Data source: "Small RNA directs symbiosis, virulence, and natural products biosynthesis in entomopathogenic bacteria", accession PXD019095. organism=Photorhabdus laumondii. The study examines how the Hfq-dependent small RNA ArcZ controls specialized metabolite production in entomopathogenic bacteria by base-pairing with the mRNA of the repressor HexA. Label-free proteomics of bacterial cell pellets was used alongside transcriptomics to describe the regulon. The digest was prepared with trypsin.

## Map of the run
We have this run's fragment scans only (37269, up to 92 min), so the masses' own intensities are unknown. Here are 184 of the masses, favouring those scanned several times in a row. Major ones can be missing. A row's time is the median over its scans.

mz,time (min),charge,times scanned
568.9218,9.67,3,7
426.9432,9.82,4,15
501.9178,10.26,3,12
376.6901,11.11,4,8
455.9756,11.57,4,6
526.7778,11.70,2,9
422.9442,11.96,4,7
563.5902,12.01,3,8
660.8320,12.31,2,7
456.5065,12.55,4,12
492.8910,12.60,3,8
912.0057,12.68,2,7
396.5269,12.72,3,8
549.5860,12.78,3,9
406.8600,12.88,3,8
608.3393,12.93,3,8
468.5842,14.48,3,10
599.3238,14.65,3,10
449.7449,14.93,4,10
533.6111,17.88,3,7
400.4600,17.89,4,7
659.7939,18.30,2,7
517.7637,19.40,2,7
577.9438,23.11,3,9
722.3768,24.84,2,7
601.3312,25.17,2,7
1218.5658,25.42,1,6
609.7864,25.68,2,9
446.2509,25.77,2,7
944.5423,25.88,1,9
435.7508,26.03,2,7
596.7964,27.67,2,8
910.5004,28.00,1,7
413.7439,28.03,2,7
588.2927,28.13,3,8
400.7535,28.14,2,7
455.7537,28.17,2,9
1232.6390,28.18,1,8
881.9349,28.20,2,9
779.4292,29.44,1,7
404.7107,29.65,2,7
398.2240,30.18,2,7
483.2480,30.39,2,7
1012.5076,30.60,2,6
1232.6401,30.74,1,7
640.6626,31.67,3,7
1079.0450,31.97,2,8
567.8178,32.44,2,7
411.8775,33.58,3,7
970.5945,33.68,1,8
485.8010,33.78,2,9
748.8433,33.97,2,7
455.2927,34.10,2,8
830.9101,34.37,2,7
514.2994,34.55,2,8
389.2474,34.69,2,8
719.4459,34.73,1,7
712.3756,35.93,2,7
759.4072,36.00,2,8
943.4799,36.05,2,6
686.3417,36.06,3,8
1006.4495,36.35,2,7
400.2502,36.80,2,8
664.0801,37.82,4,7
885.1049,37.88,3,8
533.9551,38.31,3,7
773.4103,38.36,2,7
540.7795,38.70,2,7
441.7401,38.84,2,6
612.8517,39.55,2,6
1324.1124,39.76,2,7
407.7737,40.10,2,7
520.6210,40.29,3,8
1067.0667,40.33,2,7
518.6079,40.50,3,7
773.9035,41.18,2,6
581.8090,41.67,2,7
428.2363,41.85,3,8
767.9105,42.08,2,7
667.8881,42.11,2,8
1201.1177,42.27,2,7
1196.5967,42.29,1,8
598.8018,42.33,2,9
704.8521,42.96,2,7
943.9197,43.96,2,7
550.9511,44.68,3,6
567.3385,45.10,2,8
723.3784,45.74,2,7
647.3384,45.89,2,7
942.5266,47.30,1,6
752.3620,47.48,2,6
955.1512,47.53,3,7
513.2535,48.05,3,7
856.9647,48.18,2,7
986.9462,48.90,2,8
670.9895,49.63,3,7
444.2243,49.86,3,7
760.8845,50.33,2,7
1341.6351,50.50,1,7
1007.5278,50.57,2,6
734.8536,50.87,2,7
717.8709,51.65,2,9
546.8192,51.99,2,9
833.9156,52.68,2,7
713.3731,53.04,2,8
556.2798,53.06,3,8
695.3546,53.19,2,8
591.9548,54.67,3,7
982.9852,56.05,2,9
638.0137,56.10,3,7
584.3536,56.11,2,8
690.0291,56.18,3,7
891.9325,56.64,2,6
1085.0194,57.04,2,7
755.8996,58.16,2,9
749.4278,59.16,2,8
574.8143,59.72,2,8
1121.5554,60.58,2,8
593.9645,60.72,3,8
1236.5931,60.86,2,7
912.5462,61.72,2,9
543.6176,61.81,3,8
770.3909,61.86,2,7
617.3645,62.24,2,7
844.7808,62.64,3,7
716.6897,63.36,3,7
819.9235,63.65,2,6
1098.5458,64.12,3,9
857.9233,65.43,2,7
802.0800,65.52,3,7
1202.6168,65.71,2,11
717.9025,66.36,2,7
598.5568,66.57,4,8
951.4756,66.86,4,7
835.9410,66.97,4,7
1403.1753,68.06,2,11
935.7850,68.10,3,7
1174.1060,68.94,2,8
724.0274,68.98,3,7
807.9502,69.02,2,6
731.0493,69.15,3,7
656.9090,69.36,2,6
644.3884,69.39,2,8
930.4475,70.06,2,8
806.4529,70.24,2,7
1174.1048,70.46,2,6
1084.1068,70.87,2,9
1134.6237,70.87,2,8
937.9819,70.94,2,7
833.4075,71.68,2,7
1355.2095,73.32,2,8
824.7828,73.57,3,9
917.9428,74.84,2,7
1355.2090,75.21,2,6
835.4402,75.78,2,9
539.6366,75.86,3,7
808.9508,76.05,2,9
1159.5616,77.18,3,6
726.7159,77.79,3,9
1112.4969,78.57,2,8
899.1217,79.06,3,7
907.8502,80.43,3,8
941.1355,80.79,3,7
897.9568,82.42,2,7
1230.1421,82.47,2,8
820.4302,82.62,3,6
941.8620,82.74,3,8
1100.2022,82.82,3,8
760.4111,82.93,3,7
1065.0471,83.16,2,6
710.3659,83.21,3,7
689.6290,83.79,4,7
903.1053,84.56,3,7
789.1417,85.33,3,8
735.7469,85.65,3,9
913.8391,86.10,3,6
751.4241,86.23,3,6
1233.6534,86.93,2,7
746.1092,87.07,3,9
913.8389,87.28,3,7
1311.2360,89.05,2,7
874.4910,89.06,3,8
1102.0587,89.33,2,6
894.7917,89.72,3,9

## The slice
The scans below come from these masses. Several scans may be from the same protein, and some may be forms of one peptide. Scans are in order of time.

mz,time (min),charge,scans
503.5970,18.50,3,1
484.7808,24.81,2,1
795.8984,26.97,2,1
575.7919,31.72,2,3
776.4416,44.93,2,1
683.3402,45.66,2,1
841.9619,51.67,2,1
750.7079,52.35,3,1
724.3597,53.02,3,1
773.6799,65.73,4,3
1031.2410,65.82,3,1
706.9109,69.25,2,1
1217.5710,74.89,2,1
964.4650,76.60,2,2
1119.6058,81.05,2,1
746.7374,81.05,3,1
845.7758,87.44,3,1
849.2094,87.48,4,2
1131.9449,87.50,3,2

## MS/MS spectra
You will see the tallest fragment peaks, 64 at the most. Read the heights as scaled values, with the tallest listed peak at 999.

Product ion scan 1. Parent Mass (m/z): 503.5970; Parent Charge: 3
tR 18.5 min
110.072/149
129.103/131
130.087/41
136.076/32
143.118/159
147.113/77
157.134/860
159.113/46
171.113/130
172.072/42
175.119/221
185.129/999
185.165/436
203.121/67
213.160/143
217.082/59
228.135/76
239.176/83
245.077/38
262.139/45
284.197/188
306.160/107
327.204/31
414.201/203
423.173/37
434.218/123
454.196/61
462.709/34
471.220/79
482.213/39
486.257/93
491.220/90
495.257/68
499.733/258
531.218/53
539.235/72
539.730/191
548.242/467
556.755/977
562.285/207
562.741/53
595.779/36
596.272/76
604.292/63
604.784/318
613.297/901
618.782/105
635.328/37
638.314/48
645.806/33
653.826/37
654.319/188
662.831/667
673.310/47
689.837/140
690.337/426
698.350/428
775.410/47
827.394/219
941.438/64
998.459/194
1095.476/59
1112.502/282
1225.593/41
What each peak is: 175.119 -> y1 +R | 306.160 -> y2 +M | 434.218 -> y3 +Q | 690.337 -> y5 +QQ | 827.394 -> y6 +H | 414.201 -> y6++ | 941.438 -> y7 +N | 471.220 -> y7++ | 998.459 -> y8 +G | 499.733 -> y8++ | 1112.502 -> y9 +N | 556.755 -> y9++ | 1225.593 -> y10 +I | 613.297 -> y10++ | 662.831 -> y11++ +V | 698.350 -> y12++ +A | 185.129 -> b2 +LA | 284.197 -> b3 +V | 673.310 -> y5-NH3 | 462.709 -> y7-NH3++ | 491.220 -> y8-NH3++ | 1095.476 -> y9-NH3 | 548.242 -> y9-NH3++ | 604.784 -> y10-NH3++ | 654.319 -> y11-NH3++ | 689.837 -> y12-NH3++ | 157.134 -> a2 | 143.118 -> AV-CO internal | 171.113 -> AV internal | 172.072 -> NG internal | 185.165 -> VI-CO internal | 213.160 -> VI internal | 228.135 -> IN internal | 327.204 -> VIN internal | 423.173 -> NGNH internal | 110.072 -> imm H
Top candidate: LAVINGNHQQQMR [high, 99%]

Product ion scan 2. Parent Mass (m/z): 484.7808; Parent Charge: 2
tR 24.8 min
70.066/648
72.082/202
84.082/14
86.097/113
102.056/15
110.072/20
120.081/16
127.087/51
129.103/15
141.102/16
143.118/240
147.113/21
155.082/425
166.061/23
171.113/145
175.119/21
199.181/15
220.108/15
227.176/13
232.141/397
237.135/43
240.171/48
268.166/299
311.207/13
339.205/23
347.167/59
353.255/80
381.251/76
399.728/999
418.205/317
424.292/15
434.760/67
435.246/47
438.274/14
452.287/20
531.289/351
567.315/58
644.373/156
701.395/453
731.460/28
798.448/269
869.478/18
What each peak is: 175.119 -> y1 +R | 232.141 -> y2 +G | 347.167 -> y3 +D | 418.205 -> y4 +A | 531.289 -> y5 +I | 644.373 -> y6 +L | 701.395 -> y7 +G | 798.448 -> y8 +P | 399.728 -> y8++ | 869.478 -> y9 +A | 435.246 -> y9++ | 171.113 -> b2 +VA | 268.166 -> b3 +P | 438.274 -> b5 +GL | 143.118 -> a2 | 240.171 -> a3 | 127.087 -> PG-CO internal | 155.082 -> PG internal | 199.181 -> LI-CO internal | 227.176 -> LI internal | 339.205 -> APGL internal | 381.251 -> PGLI internal | 452.287 -> PGLIA internal | 567.315 -> PGLIAD internal | 70.066 -> imm P | 72.082 -> imm V | 86.097 -> imm L/I
Top candidate: VAPGLIADGR [high, 99%]

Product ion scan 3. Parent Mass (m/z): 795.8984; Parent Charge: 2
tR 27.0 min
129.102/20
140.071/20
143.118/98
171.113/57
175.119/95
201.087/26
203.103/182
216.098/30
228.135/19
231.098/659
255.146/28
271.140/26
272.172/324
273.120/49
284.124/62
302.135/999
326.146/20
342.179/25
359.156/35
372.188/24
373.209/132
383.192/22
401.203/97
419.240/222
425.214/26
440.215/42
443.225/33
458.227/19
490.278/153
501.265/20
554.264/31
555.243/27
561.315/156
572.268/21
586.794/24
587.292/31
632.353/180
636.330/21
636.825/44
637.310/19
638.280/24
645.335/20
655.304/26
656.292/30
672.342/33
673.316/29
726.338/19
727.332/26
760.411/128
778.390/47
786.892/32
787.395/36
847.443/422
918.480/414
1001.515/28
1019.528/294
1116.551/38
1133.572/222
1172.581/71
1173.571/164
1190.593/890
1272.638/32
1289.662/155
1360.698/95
What each peak is: 175.119 -> y1 +R | 272.172 -> y2 +P | 419.240 -> y3 +F | 490.278 -> y4 +A | 561.315 -> y5 +A | 632.353 -> y6 +A | 760.411 -> y7 +Q | 847.443 -> y8 +S | 918.480 -> y9 +A | 1019.528 -> y10 +T | 1133.572 -> y11 +N | 1190.593 -> y12 +G | 1289.662 -> y13 +V | 645.335 -> y13++ | 1360.698 -> y14 +A | 231.098 -> b2 +TE | 302.135 -> b3 +A | 401.203 -> b4 +V | 458.227 -> b5 +G | 572.268 -> b6 +N | 673.316 -> b7 +T | 255.146 -> y2-NH3 | 1001.515 -> y10-H2O | 501.265 -> y10-H2O++ | 1116.551 -> y11-NH3 | 1173.571 -> y12-NH3 | 586.794 -> y12-H2O++ | 587.292 -> y12-NH3++ | 1272.638 -> y13-NH3 | 636.330 -> y13-H2O++ | 636.825 -> y13-NH3++ | 672.342 -> y14-NH3++ | 284.124 -> b3-H2O | 383.192 -> b4-H2O | 440.215 -> b5-H2O | 554.264 -> b6-H2O | 555.243 -> b6-NH3 | 655.304 -> b7-H2O | 656.292 -> b7-NH3 | 726.338 -> b8-H2O | 727.332 -> b8-NH3 | 203.103 -> a2 | 373.209 -> a4 | 786.892 -> precursor-H2O++ | 143.118 -> AV-CO internal | 171.113 -> AV internal | 201.087 -> EA internal | 216.098 -> NT internal | 228.135 -> AVG internal | 271.140 -> VGN internal | 273.120 -> GNT internal | 342.179 -> AVGN internal | 372.188 -> VGNT internal | 787.395 -> precursor-H2O++ M+1
Top candidate: TEAVGNTASQAAAFPR [high, 99%]

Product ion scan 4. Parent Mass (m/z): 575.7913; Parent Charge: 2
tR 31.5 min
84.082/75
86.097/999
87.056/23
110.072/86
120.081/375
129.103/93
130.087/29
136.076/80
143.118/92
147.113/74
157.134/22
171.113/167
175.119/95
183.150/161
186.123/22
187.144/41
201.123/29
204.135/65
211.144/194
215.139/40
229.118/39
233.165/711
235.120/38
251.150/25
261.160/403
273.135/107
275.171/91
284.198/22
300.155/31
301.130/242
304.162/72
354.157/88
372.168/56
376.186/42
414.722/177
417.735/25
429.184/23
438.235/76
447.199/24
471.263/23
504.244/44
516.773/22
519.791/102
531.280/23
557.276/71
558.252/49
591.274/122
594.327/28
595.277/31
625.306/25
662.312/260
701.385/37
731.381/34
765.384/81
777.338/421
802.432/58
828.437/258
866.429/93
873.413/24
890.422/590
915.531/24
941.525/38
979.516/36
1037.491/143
What each peak is: 175.119 -> y1 +R | 304.162 -> y2 +E | 504.244 -> y4 +AE | 591.274 -> y5 +S | 662.312 -> y6 +A | 777.338 -> y7 +D | 890.422 -> y8 +L | 1037.491 -> y9 +F | 261.160 -> b2 +IF | 471.263 -> b4-H2O | 233.165 -> a2 | 201.123 -> LD-CO internal | 229.118 -> LD internal | 300.155 -> LDA internal | 376.186 -> FLD internal | 86.097 -> imm L/I | 120.081 -> imm F
Top candidate: IFLDASAEER [high, 99%]
Probable co-eluting peptide: IPLPHNLYGK/2 at m/z 576.33, with 147.113 -> y1 | 204.135 -> y2 | 211.144 -> b2 | 594.327 -> y5 | 731.381 -> y6 | 828.437 -> y7 | 941.525 -> y8

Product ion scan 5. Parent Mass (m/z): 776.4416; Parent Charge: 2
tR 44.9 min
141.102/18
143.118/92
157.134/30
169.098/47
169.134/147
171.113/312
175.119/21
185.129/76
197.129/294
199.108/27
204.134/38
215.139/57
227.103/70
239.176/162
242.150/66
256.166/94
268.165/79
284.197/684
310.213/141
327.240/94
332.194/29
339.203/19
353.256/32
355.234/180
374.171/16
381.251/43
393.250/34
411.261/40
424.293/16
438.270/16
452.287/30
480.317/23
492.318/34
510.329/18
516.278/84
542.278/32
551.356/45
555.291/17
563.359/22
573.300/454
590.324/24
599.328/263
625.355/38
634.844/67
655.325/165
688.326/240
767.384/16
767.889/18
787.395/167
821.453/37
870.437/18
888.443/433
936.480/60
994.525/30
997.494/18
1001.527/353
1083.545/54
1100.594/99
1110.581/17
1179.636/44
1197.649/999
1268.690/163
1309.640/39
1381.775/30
What each peak is: 204.134 -> y2 +GK | 332.194 -> y4 +GA | 516.278 -> y6 +PS | 573.300 -> y7 +G | 688.326 -> y8 +D | 787.395 -> y9 +V | 888.443 -> y10 +T | 1001.527 -> y11 +I | 1100.594 -> y12 +V | 1197.649 -> y13 +P | 599.328 -> y13++ | 1268.690 -> y14 +A | 634.844 -> y14++ | 1381.775 -> y15 +I | 171.113 -> b2 +VA | 284.197 -> b3 +I | 355.234 -> b4 +A | 452.287 -> b5 +P | 551.356 -> b6 +V | 555.291 -> y7-H2O | 870.437 -> y10-H2O | 1179.636 -> y13-H2O | 590.324 -> y13-H2O++ | 143.118 -> a2 | 327.240 -> a4 | 424.293 -> a5 | 141.102 -> AP-CO internal | 157.134 -> AI-CO internal | 169.098 -> AP internal | 169.134 -> PV-CO internal | 185.129 -> AI internal | 197.129 -> PV internal | 215.139 -> IT internal | 256.166 -> AIA internal | 268.165 -> APV internal | 310.213 -> PVI internal | 381.251 -> IAPV internal | 411.261 -> PVIT internal | 510.329 -> PVITV internal | 625.355 -> PVITVD internal
Top candidate: VAIAPVITVDGPSGAGK [high, 99%]

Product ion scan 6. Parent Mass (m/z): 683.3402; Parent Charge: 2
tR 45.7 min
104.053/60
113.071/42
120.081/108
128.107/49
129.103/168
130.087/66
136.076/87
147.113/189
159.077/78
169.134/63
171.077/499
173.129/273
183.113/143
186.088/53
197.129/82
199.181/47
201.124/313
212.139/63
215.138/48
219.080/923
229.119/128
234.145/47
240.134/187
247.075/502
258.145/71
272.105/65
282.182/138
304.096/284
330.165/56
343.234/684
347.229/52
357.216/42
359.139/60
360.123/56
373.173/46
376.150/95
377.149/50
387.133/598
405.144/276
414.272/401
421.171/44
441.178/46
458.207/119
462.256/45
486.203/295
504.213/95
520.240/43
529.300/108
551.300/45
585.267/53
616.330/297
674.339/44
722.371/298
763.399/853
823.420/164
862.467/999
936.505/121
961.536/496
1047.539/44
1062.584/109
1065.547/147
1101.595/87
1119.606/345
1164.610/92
What each peak is: 147.113 -> y1 +K | 343.234 -> y3 +PV | 414.272 -> y4 +A | 529.300 -> y5 +D | 616.330 -> y6 +S | 763.399 -> y7 +F | 862.467 -> y8 +V | 961.536 -> y9 +V | 1062.584 -> y10 +T | 1119.606 -> y11 +G | 247.075 -> b2 +DM | 304.096 -> b3 +G | 405.144 -> b4 +T | 504.213 -> b5 +V | 129.103 -> y1-H2O | 130.087 -> y1-NH3 | 1101.595 -> y11-H2O | 551.300 -> y11-H2O++ | 387.133 -> b4-H2O | 486.203 -> b5-H2O | 585.267 -> b6-H2O | 219.080 -> a2 | 377.149 -> a4 | 674.339 -> precursor-H2O++ | 159.077 -> GT internal | 169.134 -> PV-CO internal | 197.129 -> PV internal | 240.134 -> GTV-H2O internal | 258.145 -> GTV internal | 357.216 -> GTVV internal | 421.171 -> FSDA internal | 104.053 -> imm M | 120.081 -> imm F
Top candidate: DMGTVVFSDAPVK [high, 99%]
Probable co-eluting peptide: VTVELTPYDLSK/2 at m/z 682.87, with 201.124 -> b2 | 234.145 -> y2 | 347.229 -> y3 | 462.256 -> y4 | 722.371 -> y6 | 823.420 -> y7 | 936.505 -> y8 | 1065.547 -> y9 | 1164.610 -> y10

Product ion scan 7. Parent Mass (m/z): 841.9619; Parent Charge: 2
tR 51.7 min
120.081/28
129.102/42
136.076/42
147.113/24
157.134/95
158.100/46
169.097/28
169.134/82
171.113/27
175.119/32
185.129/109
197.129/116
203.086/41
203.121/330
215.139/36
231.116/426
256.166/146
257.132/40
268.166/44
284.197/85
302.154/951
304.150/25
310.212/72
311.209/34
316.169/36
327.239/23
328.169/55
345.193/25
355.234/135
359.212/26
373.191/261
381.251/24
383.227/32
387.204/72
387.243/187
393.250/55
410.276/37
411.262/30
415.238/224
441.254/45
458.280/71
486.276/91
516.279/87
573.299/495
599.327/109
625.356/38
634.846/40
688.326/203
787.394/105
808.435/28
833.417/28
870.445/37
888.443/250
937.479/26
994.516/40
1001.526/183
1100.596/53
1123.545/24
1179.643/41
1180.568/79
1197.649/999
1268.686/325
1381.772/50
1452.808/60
Relative to scan 5, the neutral mass is about 131.04 Da heavier. Shared peaks include that scan's y10, y11, y12, y13, y13++, y14, y14++ and y15. Moved by the same mass: that scan's b2 to 302.154 (b3 here), b3 to 415.238 (b4 here), b4 to 486.276 (b5 here).
What each peak is: 147.113 -> y1 +K | 516.279 -> y6 | 573.299 -> y7 +G | 688.326 -> y8 +D | 787.394 -> y9 +V | 888.443 -> y10 +T | 1001.526 -> y11 +I | 1100.596 -> y12 +V | 1197.649 -> y13 +P | 599.327 -> y13++ | 1268.686 -> y14 +A | 634.846 -> y14++ | 1381.772 -> y15 +I | 1452.808 -> y16 +A | 231.116 -> b2 +MV | 302.154 -> b3 +A | 415.238 -> b4 +I | 486.276 -> b5 +A | 129.102 -> y1-H2O | 1179.643 -> y13-H2O | 203.121 -> a2 | 387.243 -> a4 | 458.280 -> a5 | 157.134 -> AI-CO internal | 169.097 -> AP internal | 169.134 -> PV-CO internal | 171.113 -> VA internal | 185.129 -> AI internal | 197.129 -> PV internal | 215.139 -> IT internal | 256.166 -> AIA internal | 268.166 -> APV internal | 284.197 -> VAI internal | 310.212 -> PVI internal | 355.234 -> VAIA internal | 381.251 -> IAPV internal | 411.262 -> PVIT internal | 625.356 -> PVITVD internal
Top candidate: MVAIAPVITVDGPSGAGK [high, 99%]

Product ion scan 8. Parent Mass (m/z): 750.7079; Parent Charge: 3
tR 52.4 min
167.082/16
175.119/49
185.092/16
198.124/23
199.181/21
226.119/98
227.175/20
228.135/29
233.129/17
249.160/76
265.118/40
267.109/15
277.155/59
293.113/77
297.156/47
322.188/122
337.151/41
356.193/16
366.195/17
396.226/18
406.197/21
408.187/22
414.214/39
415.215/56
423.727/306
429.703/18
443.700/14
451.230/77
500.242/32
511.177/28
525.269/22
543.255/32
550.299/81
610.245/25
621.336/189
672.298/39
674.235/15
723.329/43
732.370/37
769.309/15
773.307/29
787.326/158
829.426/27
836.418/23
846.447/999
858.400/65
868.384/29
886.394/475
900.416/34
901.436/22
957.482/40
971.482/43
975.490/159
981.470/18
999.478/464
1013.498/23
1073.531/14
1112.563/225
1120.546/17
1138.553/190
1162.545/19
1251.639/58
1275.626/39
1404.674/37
What each peak is: 175.119 -> y1 +R | 322.188 -> y2 +F | 451.230 -> y3 +E | 226.119 -> y3++ | 550.299 -> y4 +V | 621.336 -> y5 +A | 846.447 -> y7 +PQ | 423.727 -> y7++ | 975.490 -> y8 +E | 1138.553 -> y9 +Y | 1251.639 -> y10 +L | 277.155 -> b2 +LY | 414.214 -> b3 +H | 543.255 -> b4 +E | 672.298 -> b5 +E | 787.326 -> b6 +D | 886.394 -> b7 +V | 443.700 -> b7++ | 999.478 -> b8 +I | 500.242 -> b8++ | 1112.563 -> b9 +L | 1275.626 -> b10 +Y | 1404.674 -> b11 +E | 366.195 -> y6-H2O++ | 829.426 -> y7-NH3 | 415.215 -> y7-NH3++ | 957.482 -> y8-H2O | 1120.546 -> y9-H2O | 769.309 -> b6-H2O | 868.384 -> b7-H2O | 981.470 -> b8-H2O | 249.160 -> a2 | 858.400 -> a7 | 971.482 -> a8 | 199.181 -> IL-CO internal | 227.175 -> IL internal | 265.118 -> YE-CO internal | 267.109 -> HE internal | 293.113 -> YE internal | 297.156 -> PQA internal | 396.226 -> PQAV internal | 406.197 -> LYE internal | 511.177 -> HEED internal | 525.269 -> PQAVE internal
Top candidate: LYHEEDVILYEPQAVEFR [high, 99%]

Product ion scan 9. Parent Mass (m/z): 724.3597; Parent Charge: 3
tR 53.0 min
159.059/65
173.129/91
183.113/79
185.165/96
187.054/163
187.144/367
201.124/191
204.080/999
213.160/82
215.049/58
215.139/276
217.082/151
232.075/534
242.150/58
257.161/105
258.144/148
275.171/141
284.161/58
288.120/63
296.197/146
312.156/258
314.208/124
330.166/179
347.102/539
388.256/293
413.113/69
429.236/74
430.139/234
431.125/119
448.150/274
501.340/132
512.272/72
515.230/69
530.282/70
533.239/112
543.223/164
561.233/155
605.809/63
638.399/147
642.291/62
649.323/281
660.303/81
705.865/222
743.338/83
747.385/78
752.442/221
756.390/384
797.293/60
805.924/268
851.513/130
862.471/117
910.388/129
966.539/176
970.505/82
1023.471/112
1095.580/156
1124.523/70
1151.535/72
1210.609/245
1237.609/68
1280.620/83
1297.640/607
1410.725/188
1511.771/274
What each peak is: 275.171 -> y2 +QK | 388.256 -> y3 +L | 501.340 -> y4 +I | 638.399 -> y5 +H | 752.442 -> y6 +N | 851.513 -> y7 +V | 966.539 -> y8 +D | 1095.580 -> y9 +E | 1210.609 -> y10 +D | 605.809 -> y10++ | 1297.640 -> y11 +S | 649.323 -> y11++ | 1410.725 -> y12 +L | 705.865 -> y12++ | 1511.771 -> y13 +T | 756.390 -> y13++ | 805.924 -> y14++ +V | 862.471 -> y15++ +L | 970.505 -> y17++ +DT | 232.075 -> b2 +C[Carbamidomethyl]A | 347.102 -> b3 +D | 448.150 -> b4 +T | 561.233 -> b5 +L | 660.303 -> b6 +V | 257.161 -> y2-H2O | 258.144 -> y2-NH3 | 1280.620 -> y11-NH3 | 747.385 -> y13-H2O++ | 430.139 -> b4-H2O | 543.223 -> b5-H2O | 642.291 -> b6-H2O | 743.338 -> b7-H2O | 204.080 -> a2 | 533.239 -> a5 | 173.129 -> VT-CO internal | 183.113 -> VT-H2O internal | 185.165 -> LV-CO internal | 187.144 -> TL-CO internal | 201.124 -> VT internal | 213.160 -> LV internal | 215.139 -> TL internal | 217.082 -> DT internal | 242.150 -> LQ internal | 288.120 -> ADT internal | 296.197 -> TLV-H2O internal | 312.156 -> DTL-H2O internal | 314.208 -> TLV internal | 330.166 -> DTL internal | 429.236 -> DTLV internal
Top candidate: C[Carbamidomethyl]ADTLVTLSDEDVNHILQK [high, 99%]

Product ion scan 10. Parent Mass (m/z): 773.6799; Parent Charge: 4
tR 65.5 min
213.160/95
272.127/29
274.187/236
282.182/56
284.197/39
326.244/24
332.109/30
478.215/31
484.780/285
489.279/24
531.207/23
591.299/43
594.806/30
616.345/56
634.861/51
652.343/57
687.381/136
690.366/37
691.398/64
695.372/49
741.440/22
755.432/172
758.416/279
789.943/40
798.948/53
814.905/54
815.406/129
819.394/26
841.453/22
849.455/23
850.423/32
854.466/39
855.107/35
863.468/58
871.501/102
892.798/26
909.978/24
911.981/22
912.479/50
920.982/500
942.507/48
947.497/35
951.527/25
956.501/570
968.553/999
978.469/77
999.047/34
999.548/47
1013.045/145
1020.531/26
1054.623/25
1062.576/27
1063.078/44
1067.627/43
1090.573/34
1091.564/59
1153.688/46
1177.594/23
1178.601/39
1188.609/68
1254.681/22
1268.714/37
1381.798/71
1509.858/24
What each peak is: 274.187 -> y2 +VR | 616.345 -> y5 +NLD | 687.381 -> y6 +A | 758.416 -> y7 +A | 871.501 -> y8 +L | 968.553 -> y9 +P | 484.780 -> y9++ | 1067.627 -> y10 +V | 213.160 -> b2 +VL | 284.197 -> b3 +A | 1054.623 -> b10 | 1153.688 -> b11 +V | 1268.714 -> b12 +D | 634.861 -> b12++ | 1381.798 -> b13 +I | 691.398 -> b13++ | 1509.858 -> b14 +Q | 755.432 -> b14++ | 798.948 -> b15++ +S | 863.468 -> b16++ +E | 920.982 -> b17++ +D | 956.501 -> b18++ +A | 1013.045 -> b19++ +L | 1062.576 -> b20++ +V | 951.527 -> y9-NH3 | 789.943 -> b15-H2O++ | 911.981 -> b17-H2O++ | 947.497 -> b18-H2O++ | 282.182 -> PLA internal | 332.109 -> SED internal | 1063.078 -> b20++ M+1
Top candidate: VLALAAIHHQVDIQSEDALVPLAANLDVR [high, 99%]

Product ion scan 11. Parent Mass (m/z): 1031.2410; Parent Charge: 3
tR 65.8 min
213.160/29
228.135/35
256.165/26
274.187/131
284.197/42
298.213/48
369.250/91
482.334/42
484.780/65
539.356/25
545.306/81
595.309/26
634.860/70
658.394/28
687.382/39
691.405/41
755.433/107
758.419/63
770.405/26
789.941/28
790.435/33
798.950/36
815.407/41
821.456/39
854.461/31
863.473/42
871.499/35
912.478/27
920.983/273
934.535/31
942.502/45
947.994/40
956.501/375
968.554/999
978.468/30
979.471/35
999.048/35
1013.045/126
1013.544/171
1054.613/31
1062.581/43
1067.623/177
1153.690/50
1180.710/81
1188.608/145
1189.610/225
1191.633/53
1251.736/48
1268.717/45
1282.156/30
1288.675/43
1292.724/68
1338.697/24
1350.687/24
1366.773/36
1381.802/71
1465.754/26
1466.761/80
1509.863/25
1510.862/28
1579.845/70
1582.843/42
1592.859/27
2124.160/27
The same neutral mass as scan 10, at another charge and at about the same time. Recurring here: that scan's b20++, y2, y6, y7, y8, y9, y9++ and y10.
What each peak is: 274.187 -> y2 +VR | 687.382 -> y6 | 758.419 -> y7 +A | 871.499 -> y8 +L | 968.554 -> y9 +P | 484.780 -> y9++ | 1067.623 -> y10 +V | 1180.710 -> y11 +L | 1251.736 -> y12 +A | 1366.773 -> y13 +D | 1582.843 -> y15 +SE | 213.160 -> b2 +VL | 284.197 -> b3 +A | 539.356 -> b6 +LAA | 1054.613 -> b10 | 1153.690 -> b11 +V | 1268.717 -> b12 +D | 634.860 -> b12++ | 1381.802 -> b13 +I | 691.405 -> b13++ | 1509.863 -> b14 +Q | 755.433 -> b14++ | 798.950 -> b15++ +S | 863.473 -> b16++ +E | 920.983 -> b17++ +D | 956.501 -> b18++ +A | 1013.045 -> b19++ +L | 2124.160 -> b20 +V | 1062.581 -> b20++ | 1579.845 -> b15-NH3 | 789.941 -> b15-H2O++ | 790.435 -> b15-NH3++ | 947.994 -> b18-NH3++ | 228.135 -> QV internal | 256.165 -> ALA internal | 298.213 -> LAL internal | 369.250 -> LALA internal | 1013.544 -> b19++ M+1 | 1510.862 -> b14 M+1
Top candidate: VLALAAIHHQVDIQSEDALVPLAANLDVR [high, 99%]

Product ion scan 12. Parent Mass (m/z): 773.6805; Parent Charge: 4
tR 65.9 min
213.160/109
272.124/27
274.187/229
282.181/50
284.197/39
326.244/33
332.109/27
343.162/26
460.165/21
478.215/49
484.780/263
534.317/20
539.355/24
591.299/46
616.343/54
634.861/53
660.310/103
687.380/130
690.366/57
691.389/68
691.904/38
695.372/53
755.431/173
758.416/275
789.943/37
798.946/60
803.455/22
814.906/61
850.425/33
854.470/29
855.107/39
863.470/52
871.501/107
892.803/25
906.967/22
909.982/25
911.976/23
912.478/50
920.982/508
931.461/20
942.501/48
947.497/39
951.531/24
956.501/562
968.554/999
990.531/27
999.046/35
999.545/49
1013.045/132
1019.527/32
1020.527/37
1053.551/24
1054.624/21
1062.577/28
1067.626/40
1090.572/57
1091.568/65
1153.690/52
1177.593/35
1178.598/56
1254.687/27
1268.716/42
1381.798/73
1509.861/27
Same precursor as scan 10 and at about the same time. Shared peaks include that scan's y2, y5, y6, y7, y8, y9, y9++ and y10.
What each peak is: 274.187 -> y2 +VR | 616.343 -> y5 +NLD | 687.380 -> y6 +A | 758.416 -> y7 +A | 871.501 -> y8 +L | 968.554 -> y9 +P | 484.780 -> y9++ | 1067.626 -> y10 +V | 534.317 -> y10++ | 213.160 -> b2 +VL | 284.197 -> b3 +A | 539.355 -> b6 +LAA | 1054.624 -> b10 | 1153.690 -> b11 +V | 1268.716 -> b12 +D | 634.861 -> b12++ | 1381.798 -> b13 +I | 1509.861 -> b14 +Q | 755.431 -> b14++ | 798.946 -> b15++ +S | 863.470 -> b16++ +E | 920.982 -> b17++ +D | 956.501 -> b18++ +A | 1013.045 -> b19++ +L | 1062.577 -> b20++ +V | 854.470 -> y8-NH3 | 951.531 -> y9-NH3 | 789.943 -> b15-H2O++ | 911.976 -> b17-H2O++ | 947.497 -> b18-H2O++ | 282.181 -> PLA internal | 332.109 -> SED internal | 343.162 -> QVD internal | 460.165 -> QSED internal
Top candidate: VLALAAIHHQVDIQSEDALVPLAANLDVR [high, 99%]

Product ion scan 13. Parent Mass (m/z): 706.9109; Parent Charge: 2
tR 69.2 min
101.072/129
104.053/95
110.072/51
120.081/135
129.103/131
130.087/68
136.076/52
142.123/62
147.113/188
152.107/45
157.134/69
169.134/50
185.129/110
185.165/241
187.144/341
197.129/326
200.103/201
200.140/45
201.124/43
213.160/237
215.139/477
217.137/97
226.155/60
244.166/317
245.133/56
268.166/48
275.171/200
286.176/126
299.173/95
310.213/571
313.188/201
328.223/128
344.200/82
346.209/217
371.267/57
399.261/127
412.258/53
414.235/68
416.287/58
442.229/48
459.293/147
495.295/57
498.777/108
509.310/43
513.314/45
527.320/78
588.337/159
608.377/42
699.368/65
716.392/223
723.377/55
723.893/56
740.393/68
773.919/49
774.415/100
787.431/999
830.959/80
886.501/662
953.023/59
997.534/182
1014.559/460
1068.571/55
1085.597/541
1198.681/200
What each peak is: 147.113 -> y1 +K | 275.171 -> y3 +GA | 346.209 -> y4 +A | 459.293 -> y5 +L | 588.337 -> y6 +E | 716.392 -> y7 +Q | 787.431 -> y8 +A | 886.501 -> y9 +V | 1014.559 -> y10 +Q | 1085.597 -> y11 +A | 1198.681 -> y12 +L | 215.139 -> b2 +LT | 328.223 -> b3 +L | 399.261 -> b4 +A | 527.320 -> b5 +Q | 129.103 -> y1-H2O | 130.087 -> y1-NH3 | 200.140 -> y2-H2O | 201.124 -> y2-NH3 | 699.368 -> y7-NH3 | 997.534 -> y10-NH3 | 498.777 -> y10-H2O++ | 1068.571 -> y11-NH3 | 197.129 -> b2-H2O | 310.213 -> b3-H2O | 509.310 -> b5-H2O | 608.377 -> b6-H2O | 187.144 -> a2 | 371.267 -> a4 | 157.134 -> LA-CO internal | 185.129 -> LA internal | 200.103 -> AQ internal | 268.166 -> TLA-H2O internal | 286.176 -> TLA internal | 299.173 -> AQV internal | 313.188 -> LAQ internal | 412.258 -> LAQV internal | 414.235 -> TLAQ internal | 442.229 -> AQEL internal | 101.072 -> imm Q
Top candidate: LTLAQVAQELAGAK [high, 99%]

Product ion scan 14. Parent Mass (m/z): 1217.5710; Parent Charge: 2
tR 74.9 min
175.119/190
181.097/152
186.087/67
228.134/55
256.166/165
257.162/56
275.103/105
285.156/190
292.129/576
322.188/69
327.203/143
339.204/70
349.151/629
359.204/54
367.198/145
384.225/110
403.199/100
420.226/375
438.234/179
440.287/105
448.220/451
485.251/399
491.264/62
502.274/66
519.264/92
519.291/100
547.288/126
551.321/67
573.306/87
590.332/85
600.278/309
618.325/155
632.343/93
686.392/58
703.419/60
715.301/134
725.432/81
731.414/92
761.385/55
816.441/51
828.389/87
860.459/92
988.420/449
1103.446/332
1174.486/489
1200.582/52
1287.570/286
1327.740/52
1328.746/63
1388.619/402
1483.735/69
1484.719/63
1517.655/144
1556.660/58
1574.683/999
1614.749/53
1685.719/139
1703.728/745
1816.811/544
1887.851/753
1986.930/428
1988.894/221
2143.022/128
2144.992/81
What each peak is: 175.119 -> y1 +R | 322.188 -> y2 +F | 485.251 -> y3 +Y | 600.278 -> y4 +D | 715.301 -> y5 +D | 828.389 -> y6 +L | 988.420 -> y7 +C[Carbamidomethyl] | 1103.446 -> y8 +D | 1174.486 -> y9 +A | 1287.570 -> y10 +L | 1388.619 -> y11 +T | 1517.655 -> y12 +E | 1574.683 -> y13 +G | 1703.728 -> y14 +E | 1816.811 -> y15 +L | 1887.851 -> y16 +A | 1986.930 -> y17 +V | 2143.022 -> y19 +GV | 292.129 -> b2 +YQ | 349.151 -> b3 +G | 448.220 -> b4 +V | 547.288 -> b5 +V | 618.325 -> b6 +A | 731.414 -> b7 +L | 860.459 -> b8 +E | 1556.660 -> y13-H2O | 1685.719 -> y14-H2O | 275.103 -> b2-NH3 | 420.226 -> a4 | 519.291 -> a5 | 590.332 -> a6 | 703.419 -> a7 | 186.087 -> QG internal | 256.166 -> GVV internal | 285.156 -> QGV internal | 327.203 -> GVVA internal | 384.225 -> QGVV internal
Top candidate: YQGVVALEGETLADC[Carbamidomethyl]LDDYFR [high, 99%]

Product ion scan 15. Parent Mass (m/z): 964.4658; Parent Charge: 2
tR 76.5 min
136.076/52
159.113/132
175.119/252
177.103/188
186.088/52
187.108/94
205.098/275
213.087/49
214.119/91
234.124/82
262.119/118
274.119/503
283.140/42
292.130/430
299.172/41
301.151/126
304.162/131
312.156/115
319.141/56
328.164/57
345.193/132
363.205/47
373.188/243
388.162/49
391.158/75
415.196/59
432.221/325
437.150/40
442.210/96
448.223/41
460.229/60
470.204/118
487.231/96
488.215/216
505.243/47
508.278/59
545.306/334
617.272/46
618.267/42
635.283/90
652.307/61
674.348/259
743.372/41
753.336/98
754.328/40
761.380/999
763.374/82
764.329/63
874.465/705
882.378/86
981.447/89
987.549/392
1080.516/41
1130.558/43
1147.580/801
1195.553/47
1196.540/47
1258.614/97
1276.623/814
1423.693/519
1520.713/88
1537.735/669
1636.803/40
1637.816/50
What each peak is: 175.119 -> y1 +R | 304.162 -> y2 +E | 432.221 -> y3 +Q | 545.306 -> y4 +I | 674.348 -> y5 +E | 761.380 -> y6 +S | 874.465 -> y7 +L | 987.549 -> y8 +L | 1147.580 -> y9 +C[Carbamidomethyl] | 1276.623 -> y10 +E | 1423.693 -> y11 +F | 1537.735 -> y12 +N | 1636.803 -> y13 +V | 205.098 -> b2 +GF | 292.130 -> b3 +S | 505.243 -> b5 +VN | 652.307 -> b6 +F | 415.196 -> y3-NH3 | 743.372 -> y6-H2O | 1130.558 -> y9-NH3 | 1258.614 -> y10-H2O | 1520.713 -> y12-NH3 | 274.119 -> b3-H2O | 373.188 -> b4-H2O | 487.231 -> b5-H2O | 488.215 -> b5-NH3 | 635.283 -> b6-NH3 | 764.329 -> b7-NH3 | 177.103 -> a2 | 159.113 -> SV-CO internal | 187.108 -> SV internal | 214.119 -> VN internal | 234.124 -> NF-CO internal | 262.119 -> NF internal | 283.140 -> SVN-H2O internal | 301.151 -> SVN internal | 391.158 -> NFE internal | 437.150 -> FEC[Carbamidomethyl] internal | 448.223 -> FSVN internal | 1637.816 -> y13 M+1
Top candidate: GFSVNFEC[Carbamidomethyl]LLSEIQER [high, 99%]

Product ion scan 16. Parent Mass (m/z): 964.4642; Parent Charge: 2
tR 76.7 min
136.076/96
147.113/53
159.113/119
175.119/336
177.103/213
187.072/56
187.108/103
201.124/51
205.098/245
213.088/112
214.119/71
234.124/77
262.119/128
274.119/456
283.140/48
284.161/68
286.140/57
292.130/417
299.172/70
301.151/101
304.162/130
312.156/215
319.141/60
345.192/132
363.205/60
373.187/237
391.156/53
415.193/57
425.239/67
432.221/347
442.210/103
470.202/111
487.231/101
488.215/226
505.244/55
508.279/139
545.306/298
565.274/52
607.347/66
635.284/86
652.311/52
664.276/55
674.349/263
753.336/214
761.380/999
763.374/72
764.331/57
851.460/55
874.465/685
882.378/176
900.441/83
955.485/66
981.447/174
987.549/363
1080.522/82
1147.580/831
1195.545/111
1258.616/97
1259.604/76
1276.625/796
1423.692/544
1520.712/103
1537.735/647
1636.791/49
Same precursor as scan 15 and at about the same time. Recurring here: that scan's y6, y7, y8, y9, y10, y11, y12 and y13.
What each peak is: 175.119 -> y1 +R | 304.162 -> y2 +E | 432.221 -> y3 +Q | 545.306 -> y4 +I | 674.349 -> y5 +E | 761.380 -> y6 +S | 874.465 -> y7 +L | 987.549 -> y8 +L | 1147.580 -> y9 +C[Carbamidomethyl] | 1276.625 -> y10 +E | 1423.692 -> y11 +F | 1537.735 -> y12 +N | 1636.791 -> y13 +V | 205.098 -> b2 +GF | 292.130 -> b3 +S | 505.244 -> b5 +VN | 652.311 -> b6 +F | 415.193 -> y3-NH3 | 1258.616 -> y10-H2O | 1259.604 -> y10-NH3 | 1520.712 -> y12-NH3 | 274.119 -> b3-H2O | 373.187 -> b4-H2O | 487.231 -> b5-H2O | 488.215 -> b5-NH3 | 635.284 -> b6-NH3 | 764.331 -> b7-NH3 | 177.103 -> a2 | 159.113 -> SV-CO internal | 187.108 -> SV internal | 201.124 -> LS internal | 214.119 -> VN internal | 234.124 -> NF-CO internal | 262.119 -> NF internal | 283.140 -> SVN-H2O internal | 301.151 -> SVN internal | 391.156 -> NFE internal
Top candidate: GFSVNFEC[Carbamidomethyl]LLSEIQER [high, 99%]

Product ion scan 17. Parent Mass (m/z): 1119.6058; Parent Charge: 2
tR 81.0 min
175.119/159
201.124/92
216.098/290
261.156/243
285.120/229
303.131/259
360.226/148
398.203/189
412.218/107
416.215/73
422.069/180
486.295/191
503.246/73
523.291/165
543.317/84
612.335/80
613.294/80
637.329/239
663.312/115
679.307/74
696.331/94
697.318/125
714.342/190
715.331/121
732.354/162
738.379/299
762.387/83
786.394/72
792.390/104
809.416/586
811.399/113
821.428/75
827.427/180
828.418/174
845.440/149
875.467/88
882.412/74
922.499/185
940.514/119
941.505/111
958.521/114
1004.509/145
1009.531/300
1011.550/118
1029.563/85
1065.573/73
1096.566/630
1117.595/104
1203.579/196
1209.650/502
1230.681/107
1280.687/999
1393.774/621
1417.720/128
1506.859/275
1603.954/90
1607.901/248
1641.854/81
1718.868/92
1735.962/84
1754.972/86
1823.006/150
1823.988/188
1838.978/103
What each peak is: 261.156 -> y2 +NK | 360.226 -> y3 +V | 523.291 -> y4 +Y | 637.329 -> y5 +N | 738.379 -> y6 +T | 809.416 -> y7 +A | 922.499 -> y8 +I | 1009.531 -> y9 +S | 1096.566 -> y10 +S | 1209.650 -> y11 +L | 1280.687 -> y12 +A | 1393.774 -> y13 +I | 1506.859 -> y14 +L | 1607.901 -> y15 +T | 1735.962 -> y16 +Q | 1823.006 -> y17 +S | 216.098 -> b2 +TN | 303.131 -> b3 +S | 416.215 -> b4 +L | 503.246 -> b5 +S | 732.354 -> b7 +QT | 845.440 -> b8 +L | 958.521 -> b9 +I | 1029.563 -> b10 +A | 792.390 -> y7-NH3 | 285.120 -> b3-H2O | 398.203 -> b4-H2O | 613.294 -> b6-H2O | 714.342 -> b7-H2O | 715.331 -> b7-NH3 | 827.427 -> b8-H2O | 828.418 -> b8-NH3 | 940.514 -> b9-H2O | 941.505 -> b9-NH3 | 1011.550 -> b10-H2O | 201.124 -> SL internal | 1823.988 -> y17 M+1
Top candidate: TNSLSQTLIALSSIATNYVNK [high, 99%]

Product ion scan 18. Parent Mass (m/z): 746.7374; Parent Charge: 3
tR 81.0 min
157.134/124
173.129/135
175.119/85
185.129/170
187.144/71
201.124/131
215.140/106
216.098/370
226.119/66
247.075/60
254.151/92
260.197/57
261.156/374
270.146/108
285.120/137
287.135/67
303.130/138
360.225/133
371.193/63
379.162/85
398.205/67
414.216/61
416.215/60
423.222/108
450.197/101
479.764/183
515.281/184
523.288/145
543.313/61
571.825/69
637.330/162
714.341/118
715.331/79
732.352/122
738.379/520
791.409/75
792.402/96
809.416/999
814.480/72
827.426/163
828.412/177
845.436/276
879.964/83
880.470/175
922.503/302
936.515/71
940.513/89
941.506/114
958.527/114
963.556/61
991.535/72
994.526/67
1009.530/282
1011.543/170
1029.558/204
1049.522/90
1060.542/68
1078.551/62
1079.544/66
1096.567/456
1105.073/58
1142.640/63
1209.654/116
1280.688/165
The same neutral mass as scan 17, in a different charge state and at about the same time. Recurring here: that scan's y5, y6, y7, y8, y9, y10, y11 and y12.
What each peak is: 261.156 -> y2 +NK | 360.225 -> y3 +V | 523.288 -> y4 +Y | 637.330 -> y5 +N | 738.379 -> y6 +T | 809.416 -> y7 +A | 922.503 -> y8 +I | 1009.530 -> y9 +S | 1096.567 -> y10 +S | 1209.654 -> y11 +L | 1280.688 -> y12 +A | 216.098 -> b2 +TN | 303.130 -> b3 +S | 416.215 -> b4 +L | 732.352 -> b7 +SQT | 845.436 -> b8 +L | 958.527 -> b9 +I | 1029.558 -> b10 +A | 1142.640 -> b11 +L | 791.409 -> y7-H2O | 1078.551 -> y10-H2O | 1079.544 -> y10-NH3 | 285.120 -> b3-H2O | 398.205 -> b4-H2O | 714.341 -> b7-H2O | 715.331 -> b7-NH3 | 827.426 -> b8-H2O | 828.412 -> b8-NH3 | 940.513 -> b9-H2O | 1011.543 -> b10-H2O | 157.134 -> IA-CO internal | 173.129 -> SL-CO internal | 185.129 -> IA internal | 187.144 -> TL-CO internal | 201.124 -> SL internal | 215.140 -> TL internal | 287.135 -> ATN internal | 379.162 -> TNY internal | 450.197 -> ATNY internal
Top candidate: TNSLSQTLIALSSIATNYVNK [high, 99%]

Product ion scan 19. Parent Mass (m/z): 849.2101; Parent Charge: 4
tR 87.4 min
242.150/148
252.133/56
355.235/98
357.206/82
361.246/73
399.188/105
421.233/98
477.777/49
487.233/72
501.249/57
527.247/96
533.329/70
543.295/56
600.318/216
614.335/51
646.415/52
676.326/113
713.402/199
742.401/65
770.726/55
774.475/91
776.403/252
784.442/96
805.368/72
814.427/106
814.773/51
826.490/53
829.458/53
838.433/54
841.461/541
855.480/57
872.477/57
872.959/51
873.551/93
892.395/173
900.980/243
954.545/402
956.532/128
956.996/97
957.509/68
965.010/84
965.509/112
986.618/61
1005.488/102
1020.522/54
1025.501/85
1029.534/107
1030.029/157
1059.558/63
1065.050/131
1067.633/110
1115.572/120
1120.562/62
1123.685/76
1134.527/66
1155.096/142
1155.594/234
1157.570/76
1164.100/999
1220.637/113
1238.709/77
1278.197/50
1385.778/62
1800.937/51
What each peak is: 361.246 -> y3 +TIK | 533.329 -> y5 +TA | 646.415 -> y6 +L | 774.475 -> y7 +Q | 873.551 -> y8 +V | 986.618 -> y9 +L | 1123.685 -> y10 +H | 1238.709 -> y11 +D | 1385.778 -> y12 +F | 872.477 -> y16++ | 1800.937 -> y17 +G | 900.980 -> y17++ | 965.010 -> y18++ +Q | 1029.534 -> y19++ +E | 1065.050 -> y20++ +A | 1115.572 -> y21++ +T | 1164.100 -> y22++ +P | 776.403 -> y22+++ | 1220.637 -> y23++ +L | 242.150 -> b3 +VAA | 487.233 -> b6 +GGM | 600.318 -> b7 +L | 713.402 -> b8 +L | 841.461 -> b9 +Q | 954.545 -> b10 +I | 1067.633 -> b11 +L | 1020.522 -> y19-H2O++ | 1155.096 -> y22-H2O++ | 1155.594 -> y22-NH3++ | 355.235 -> LLQ internal | 399.188 -> PTAE internal | 527.247 -> PTAEQ internal | 965.509 -> y18++ M+1 | 1030.029 -> y19++ M+1
Top candidate: VAAGGMLLQILPTAEQGSAEAFDHLVQLTATIK [high, 99%]

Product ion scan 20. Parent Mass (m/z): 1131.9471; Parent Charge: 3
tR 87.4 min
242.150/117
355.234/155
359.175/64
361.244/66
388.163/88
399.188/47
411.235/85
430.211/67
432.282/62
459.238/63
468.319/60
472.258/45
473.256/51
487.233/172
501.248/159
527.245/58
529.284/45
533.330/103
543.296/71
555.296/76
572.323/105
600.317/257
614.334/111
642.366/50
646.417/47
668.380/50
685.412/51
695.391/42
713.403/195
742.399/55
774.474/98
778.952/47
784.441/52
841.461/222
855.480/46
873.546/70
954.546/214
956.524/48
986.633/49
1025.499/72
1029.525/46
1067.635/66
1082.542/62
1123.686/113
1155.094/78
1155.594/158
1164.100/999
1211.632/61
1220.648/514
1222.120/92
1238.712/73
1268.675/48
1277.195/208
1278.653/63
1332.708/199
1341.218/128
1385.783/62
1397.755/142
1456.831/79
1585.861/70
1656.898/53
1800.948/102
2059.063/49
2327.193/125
Same neutral mass as scan 19, at another charge and at about the same time. The peaks in common include scan 19's y9, y10, y11, y12, y17, y19++, y22++ and y23++.
What each peak is: 361.244 -> y3 +TIK | 432.282 -> y4 +A | 533.330 -> y5 +T | 646.417 -> y6 +L | 774.474 -> y7 +Q | 873.546 -> y8 +V | 986.633 -> y9 +L | 1123.686 -> y10 +H | 1238.712 -> y11 +D | 1385.783 -> y12 +F | 1456.831 -> y13 +A | 1585.861 -> y14 +E | 1656.898 -> y15 +A | 1800.948 -> y17 +GS | 1029.525 -> y19++ +EQ | 2327.193 -> y22 +PTA | 1164.100 -> y22++ | 1220.648 -> y23++ +L | 1277.195 -> y24++ +I | 1341.218 -> y25++ +Q | 1397.755 -> y26++ +L | 242.150 -> b3 +VAA | 487.233 -> b6 +GGM | 600.317 -> b7 +L | 713.403 -> b8 +L | 841.461 -> b9 +Q | 954.546 -> b10 +I | 1067.635 -> b11 +L | 1155.094 -> y22-H2O++ | 1155.594 -> y22-NH3++ | 1211.632 -> y23-H2O++ | 1268.675 -> y24-NH3++ | 1332.708 -> y25-NH3++ | 695.391 -> b8-H2O | 459.238 -> a6 | 572.323 -> a7 | 685.412 -> a8 | 355.234 -> LLQ internal | 359.175 -> GGML internal | 399.188 -> PTAE internal | 468.319 -> LLQI internal | 527.245 -> PTAEQ internal
Top candidate: VAAGGMLLQILPTAEQGSAEAFDHLVQLTATIK [high, 99%]

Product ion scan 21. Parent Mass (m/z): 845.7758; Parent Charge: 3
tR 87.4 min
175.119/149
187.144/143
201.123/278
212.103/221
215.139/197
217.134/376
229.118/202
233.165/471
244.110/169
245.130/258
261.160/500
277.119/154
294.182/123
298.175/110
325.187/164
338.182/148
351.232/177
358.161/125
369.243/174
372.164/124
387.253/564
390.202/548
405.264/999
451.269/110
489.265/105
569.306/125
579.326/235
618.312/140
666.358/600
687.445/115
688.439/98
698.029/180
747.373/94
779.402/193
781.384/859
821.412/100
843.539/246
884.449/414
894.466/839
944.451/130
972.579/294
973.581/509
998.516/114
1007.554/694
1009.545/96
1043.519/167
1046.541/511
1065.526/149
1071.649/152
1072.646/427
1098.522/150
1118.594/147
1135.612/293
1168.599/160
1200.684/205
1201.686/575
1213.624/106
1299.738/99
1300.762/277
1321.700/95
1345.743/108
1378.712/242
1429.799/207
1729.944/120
What each peak is: 175.119 -> y1 +R | 338.182 -> y2 +Y | 451.269 -> y3 +I | 579.326 -> y5 +GA | 666.358 -> y6 +S | 781.384 -> y7 +D | 894.466 -> y8 +L | 1007.554 -> y9 +L | 1135.612 -> y10 +Q | 1321.700 -> y11 +W | 1378.712 -> y12 +G | 944.451 -> b9 | 1043.519 -> b10 +V | 1213.624 -> b12 +LG | 1118.594 -> y10-NH3 | 372.164 -> GWQ internal
Top candidate: GTLC[Carbamidomethyl]QALAEVLGWQLLDSGAIYR selected as M+1 [high, 99%]

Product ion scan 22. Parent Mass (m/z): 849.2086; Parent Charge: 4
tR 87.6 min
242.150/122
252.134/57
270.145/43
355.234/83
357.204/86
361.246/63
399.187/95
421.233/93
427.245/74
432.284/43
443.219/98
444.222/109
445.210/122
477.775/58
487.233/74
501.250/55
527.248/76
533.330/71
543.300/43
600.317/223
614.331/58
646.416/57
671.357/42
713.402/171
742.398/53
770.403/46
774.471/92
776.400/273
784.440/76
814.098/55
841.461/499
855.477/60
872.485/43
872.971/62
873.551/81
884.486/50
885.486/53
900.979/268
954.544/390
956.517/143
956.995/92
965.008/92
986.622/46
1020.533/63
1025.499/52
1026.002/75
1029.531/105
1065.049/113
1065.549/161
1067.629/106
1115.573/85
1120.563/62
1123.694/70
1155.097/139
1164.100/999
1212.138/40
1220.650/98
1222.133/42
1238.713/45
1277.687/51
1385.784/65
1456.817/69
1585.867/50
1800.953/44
The same precursor as scan 19 and at about the same time. Recurring here: scan 19's y17++, y18++, y19++, y20++, y21++, y22++, y22+++ and y23++.
What each peak is: 361.246 -> y3 +TIK | 432.284 -> y4 +A | 533.330 -> y5 +T | 646.416 -> y6 +L | 774.471 -> y7 +Q | 873.551 -> y8 +V | 986.622 -> y9 +L | 1123.694 -> y10 +H | 1238.713 -> y11 +D | 1385.784 -> y12 +F | 1456.817 -> y13 +A | 1585.867 -> y14 +E | 1800.953 -> y17 +GSA | 900.979 -> y17++ | 965.008 -> y18++ +Q | 1029.531 -> y19++ +E | 1065.049 -> y20++ +A | 1115.573 -> y21++ +T | 1164.100 -> y22++ +P | 776.400 -> y22+++ | 1220.650 -> y23++ +L | 814.098 -> y23+++ | 242.150 -> b3 +VAA | 487.233 -> b6 +GGM | 600.317 -> b7 +L | 713.402 -> b8 +L | 841.461 -> b9 +Q | 954.544 -> b10 +I | 1067.629 -> b11 +L | 1020.533 -> y19-H2O++ | 1155.097 -> y22-H2O++ | 1212.138 -> y23-NH3++ | 252.134 -> PTA-H2O internal | 270.145 -> PTA internal | 355.234 -> LLQ internal | 399.187 -> PTAE internal | 527.248 -> PTAEQ internal | 1065.549 -> y20++ M+1
Top candidate: VAAGGMLLQILPTAEQGSAEAFDHLVQLTATIK [high, 99%]

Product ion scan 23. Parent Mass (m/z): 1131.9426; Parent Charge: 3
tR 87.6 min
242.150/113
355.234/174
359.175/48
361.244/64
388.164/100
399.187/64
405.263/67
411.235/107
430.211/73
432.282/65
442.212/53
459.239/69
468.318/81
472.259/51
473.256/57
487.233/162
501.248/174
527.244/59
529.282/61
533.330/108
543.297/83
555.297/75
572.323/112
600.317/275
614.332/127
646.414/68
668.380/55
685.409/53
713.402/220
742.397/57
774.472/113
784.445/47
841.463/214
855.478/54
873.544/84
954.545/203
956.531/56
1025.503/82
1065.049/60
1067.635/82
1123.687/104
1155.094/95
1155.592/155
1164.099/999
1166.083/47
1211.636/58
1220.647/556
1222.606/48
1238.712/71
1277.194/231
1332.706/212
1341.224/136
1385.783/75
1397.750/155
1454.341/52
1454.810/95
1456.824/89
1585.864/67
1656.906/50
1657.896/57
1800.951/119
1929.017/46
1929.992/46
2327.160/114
The same neutral mass as scan 22, in a different charge state and at about the same time. The peaks in common include that scan's y11, y12, y13, y14, y17, y20++, y22++ and y23++.
What each peak is: 361.244 -> y3 +TIK | 432.282 -> y4 +A | 533.330 -> y5 +T | 646.414 -> y6 +L | 774.472 -> y7 +Q | 873.544 -> y8 +V | 1123.687 -> y10 +HL | 1238.712 -> y11 +D | 1385.783 -> y12 +F | 1456.824 -> y13 +A | 1585.864 -> y14 +E | 1656.906 -> y15 +A | 1800.951 -> y17 +GS | 1929.017 -> y18 +Q | 1065.049 -> y20++ +AE | 1164.099 -> y22++ +PT | 1220.647 -> y23++ +L | 1277.194 -> y24++ +I | 1341.224 -> y25++ +Q | 1397.750 -> y26++ +L | 242.150 -> b3 +VAA | 487.233 -> b6 +GGM | 600.317 -> b7 +L | 713.402 -> b8 +L | 841.463 -> b9 +Q | 954.545 -> b10 +I | 1067.635 -> b11 +L | 1155.094 -> y22-H2O++ | 1155.592 -> y22-NH3++ | 1211.636 -> y23-H2O++ | 1332.706 -> y25-NH3++ | 459.239 -> a6 | 572.323 -> a7 | 685.409 -> a8 | 355.234 -> LLQ internal | 359.175 -> GGML internal | 399.187 -> PTAE internal | 468.318 -> LLQI internal | 527.244 -> PTAEQ internal | 1657.896 -> y15 M+1 | 1929.992 -> y18 M+1
Top candidate: VAAGGMLLQILPTAEQGSAEAFDHLVQLTATIK [high, 99%]

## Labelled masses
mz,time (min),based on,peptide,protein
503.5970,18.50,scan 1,LAVINGNHQQQMR,hslO
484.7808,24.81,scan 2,VAPGLIADGR,cmk
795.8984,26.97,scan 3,TEAVGNTASQAAAFPR,cmk
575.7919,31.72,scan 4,IFLDASAEER,cmk
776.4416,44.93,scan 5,VAIAPVITVDGPSGAGK,cmk
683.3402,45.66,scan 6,DMGTVVFSDAPVK,cmk
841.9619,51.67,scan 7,MVAIAPVITVDGPSGAGK,cmk
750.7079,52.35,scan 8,LYHEEDVILYEPQAVEFR,hslO
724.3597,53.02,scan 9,C[Carbamidomethyl]ADTLVTLSDEDVNHILQK,hslO
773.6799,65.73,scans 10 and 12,VLALAAIHHQVDIQSEDALVPLAANLDVR,cmk
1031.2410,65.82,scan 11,VLALAAIHHQVDIQSEDALVPLAANLDVR,cmk
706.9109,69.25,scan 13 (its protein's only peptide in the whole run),LTLAQVAQELAGAK,rfaC (rests on one peptide)
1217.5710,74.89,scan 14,YQGVVALEGETLADC[Carbamidomethyl]LDDYFR,hslO
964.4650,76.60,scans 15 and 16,GFSVNFEC[Carbamidomethyl]LLSEIQER,cmk
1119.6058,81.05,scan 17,TNSLSQTLIALSSIATNYVNK,Virulence factor Evf domain-containing protein (A0A6L9JNF0)
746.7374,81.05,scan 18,TNSLSQTLIALSSIATNYVNK,Virulence factor Evf domain-containing protein (A0A6L9JNF0)
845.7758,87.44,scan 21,GTLC[Carbamidomethyl]QALAEVLGWQLLDSGAIYR selected as M+1,cmk
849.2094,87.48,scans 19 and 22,VAAGGMLLQILPTAEQGSAEAFDHLVQLTATIK,hslO
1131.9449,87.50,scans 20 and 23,VAAGGMLLQILPTAEQGSAEAFDHLVQLTATIK,hslO

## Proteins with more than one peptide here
- Scans 1, 8, 9, 14, 19, 20, 22 and 23: 5 peptides of 33 kDa chaperonin (hslO, Q7NA46). These scans cover residues 77-89, 125-145, 165-197, 213-230 and 238-256 of its 290 residues.
- Scans 2, 3, 4, 5, 6, 7, 10, 11, 12, 15, 16 and 21: 9 peptides of Cytidylate kinase (cmk, Q7N6D4). These scans cover residues 1-70, 93-108, 122-154 and 166-181 of its 227 residues.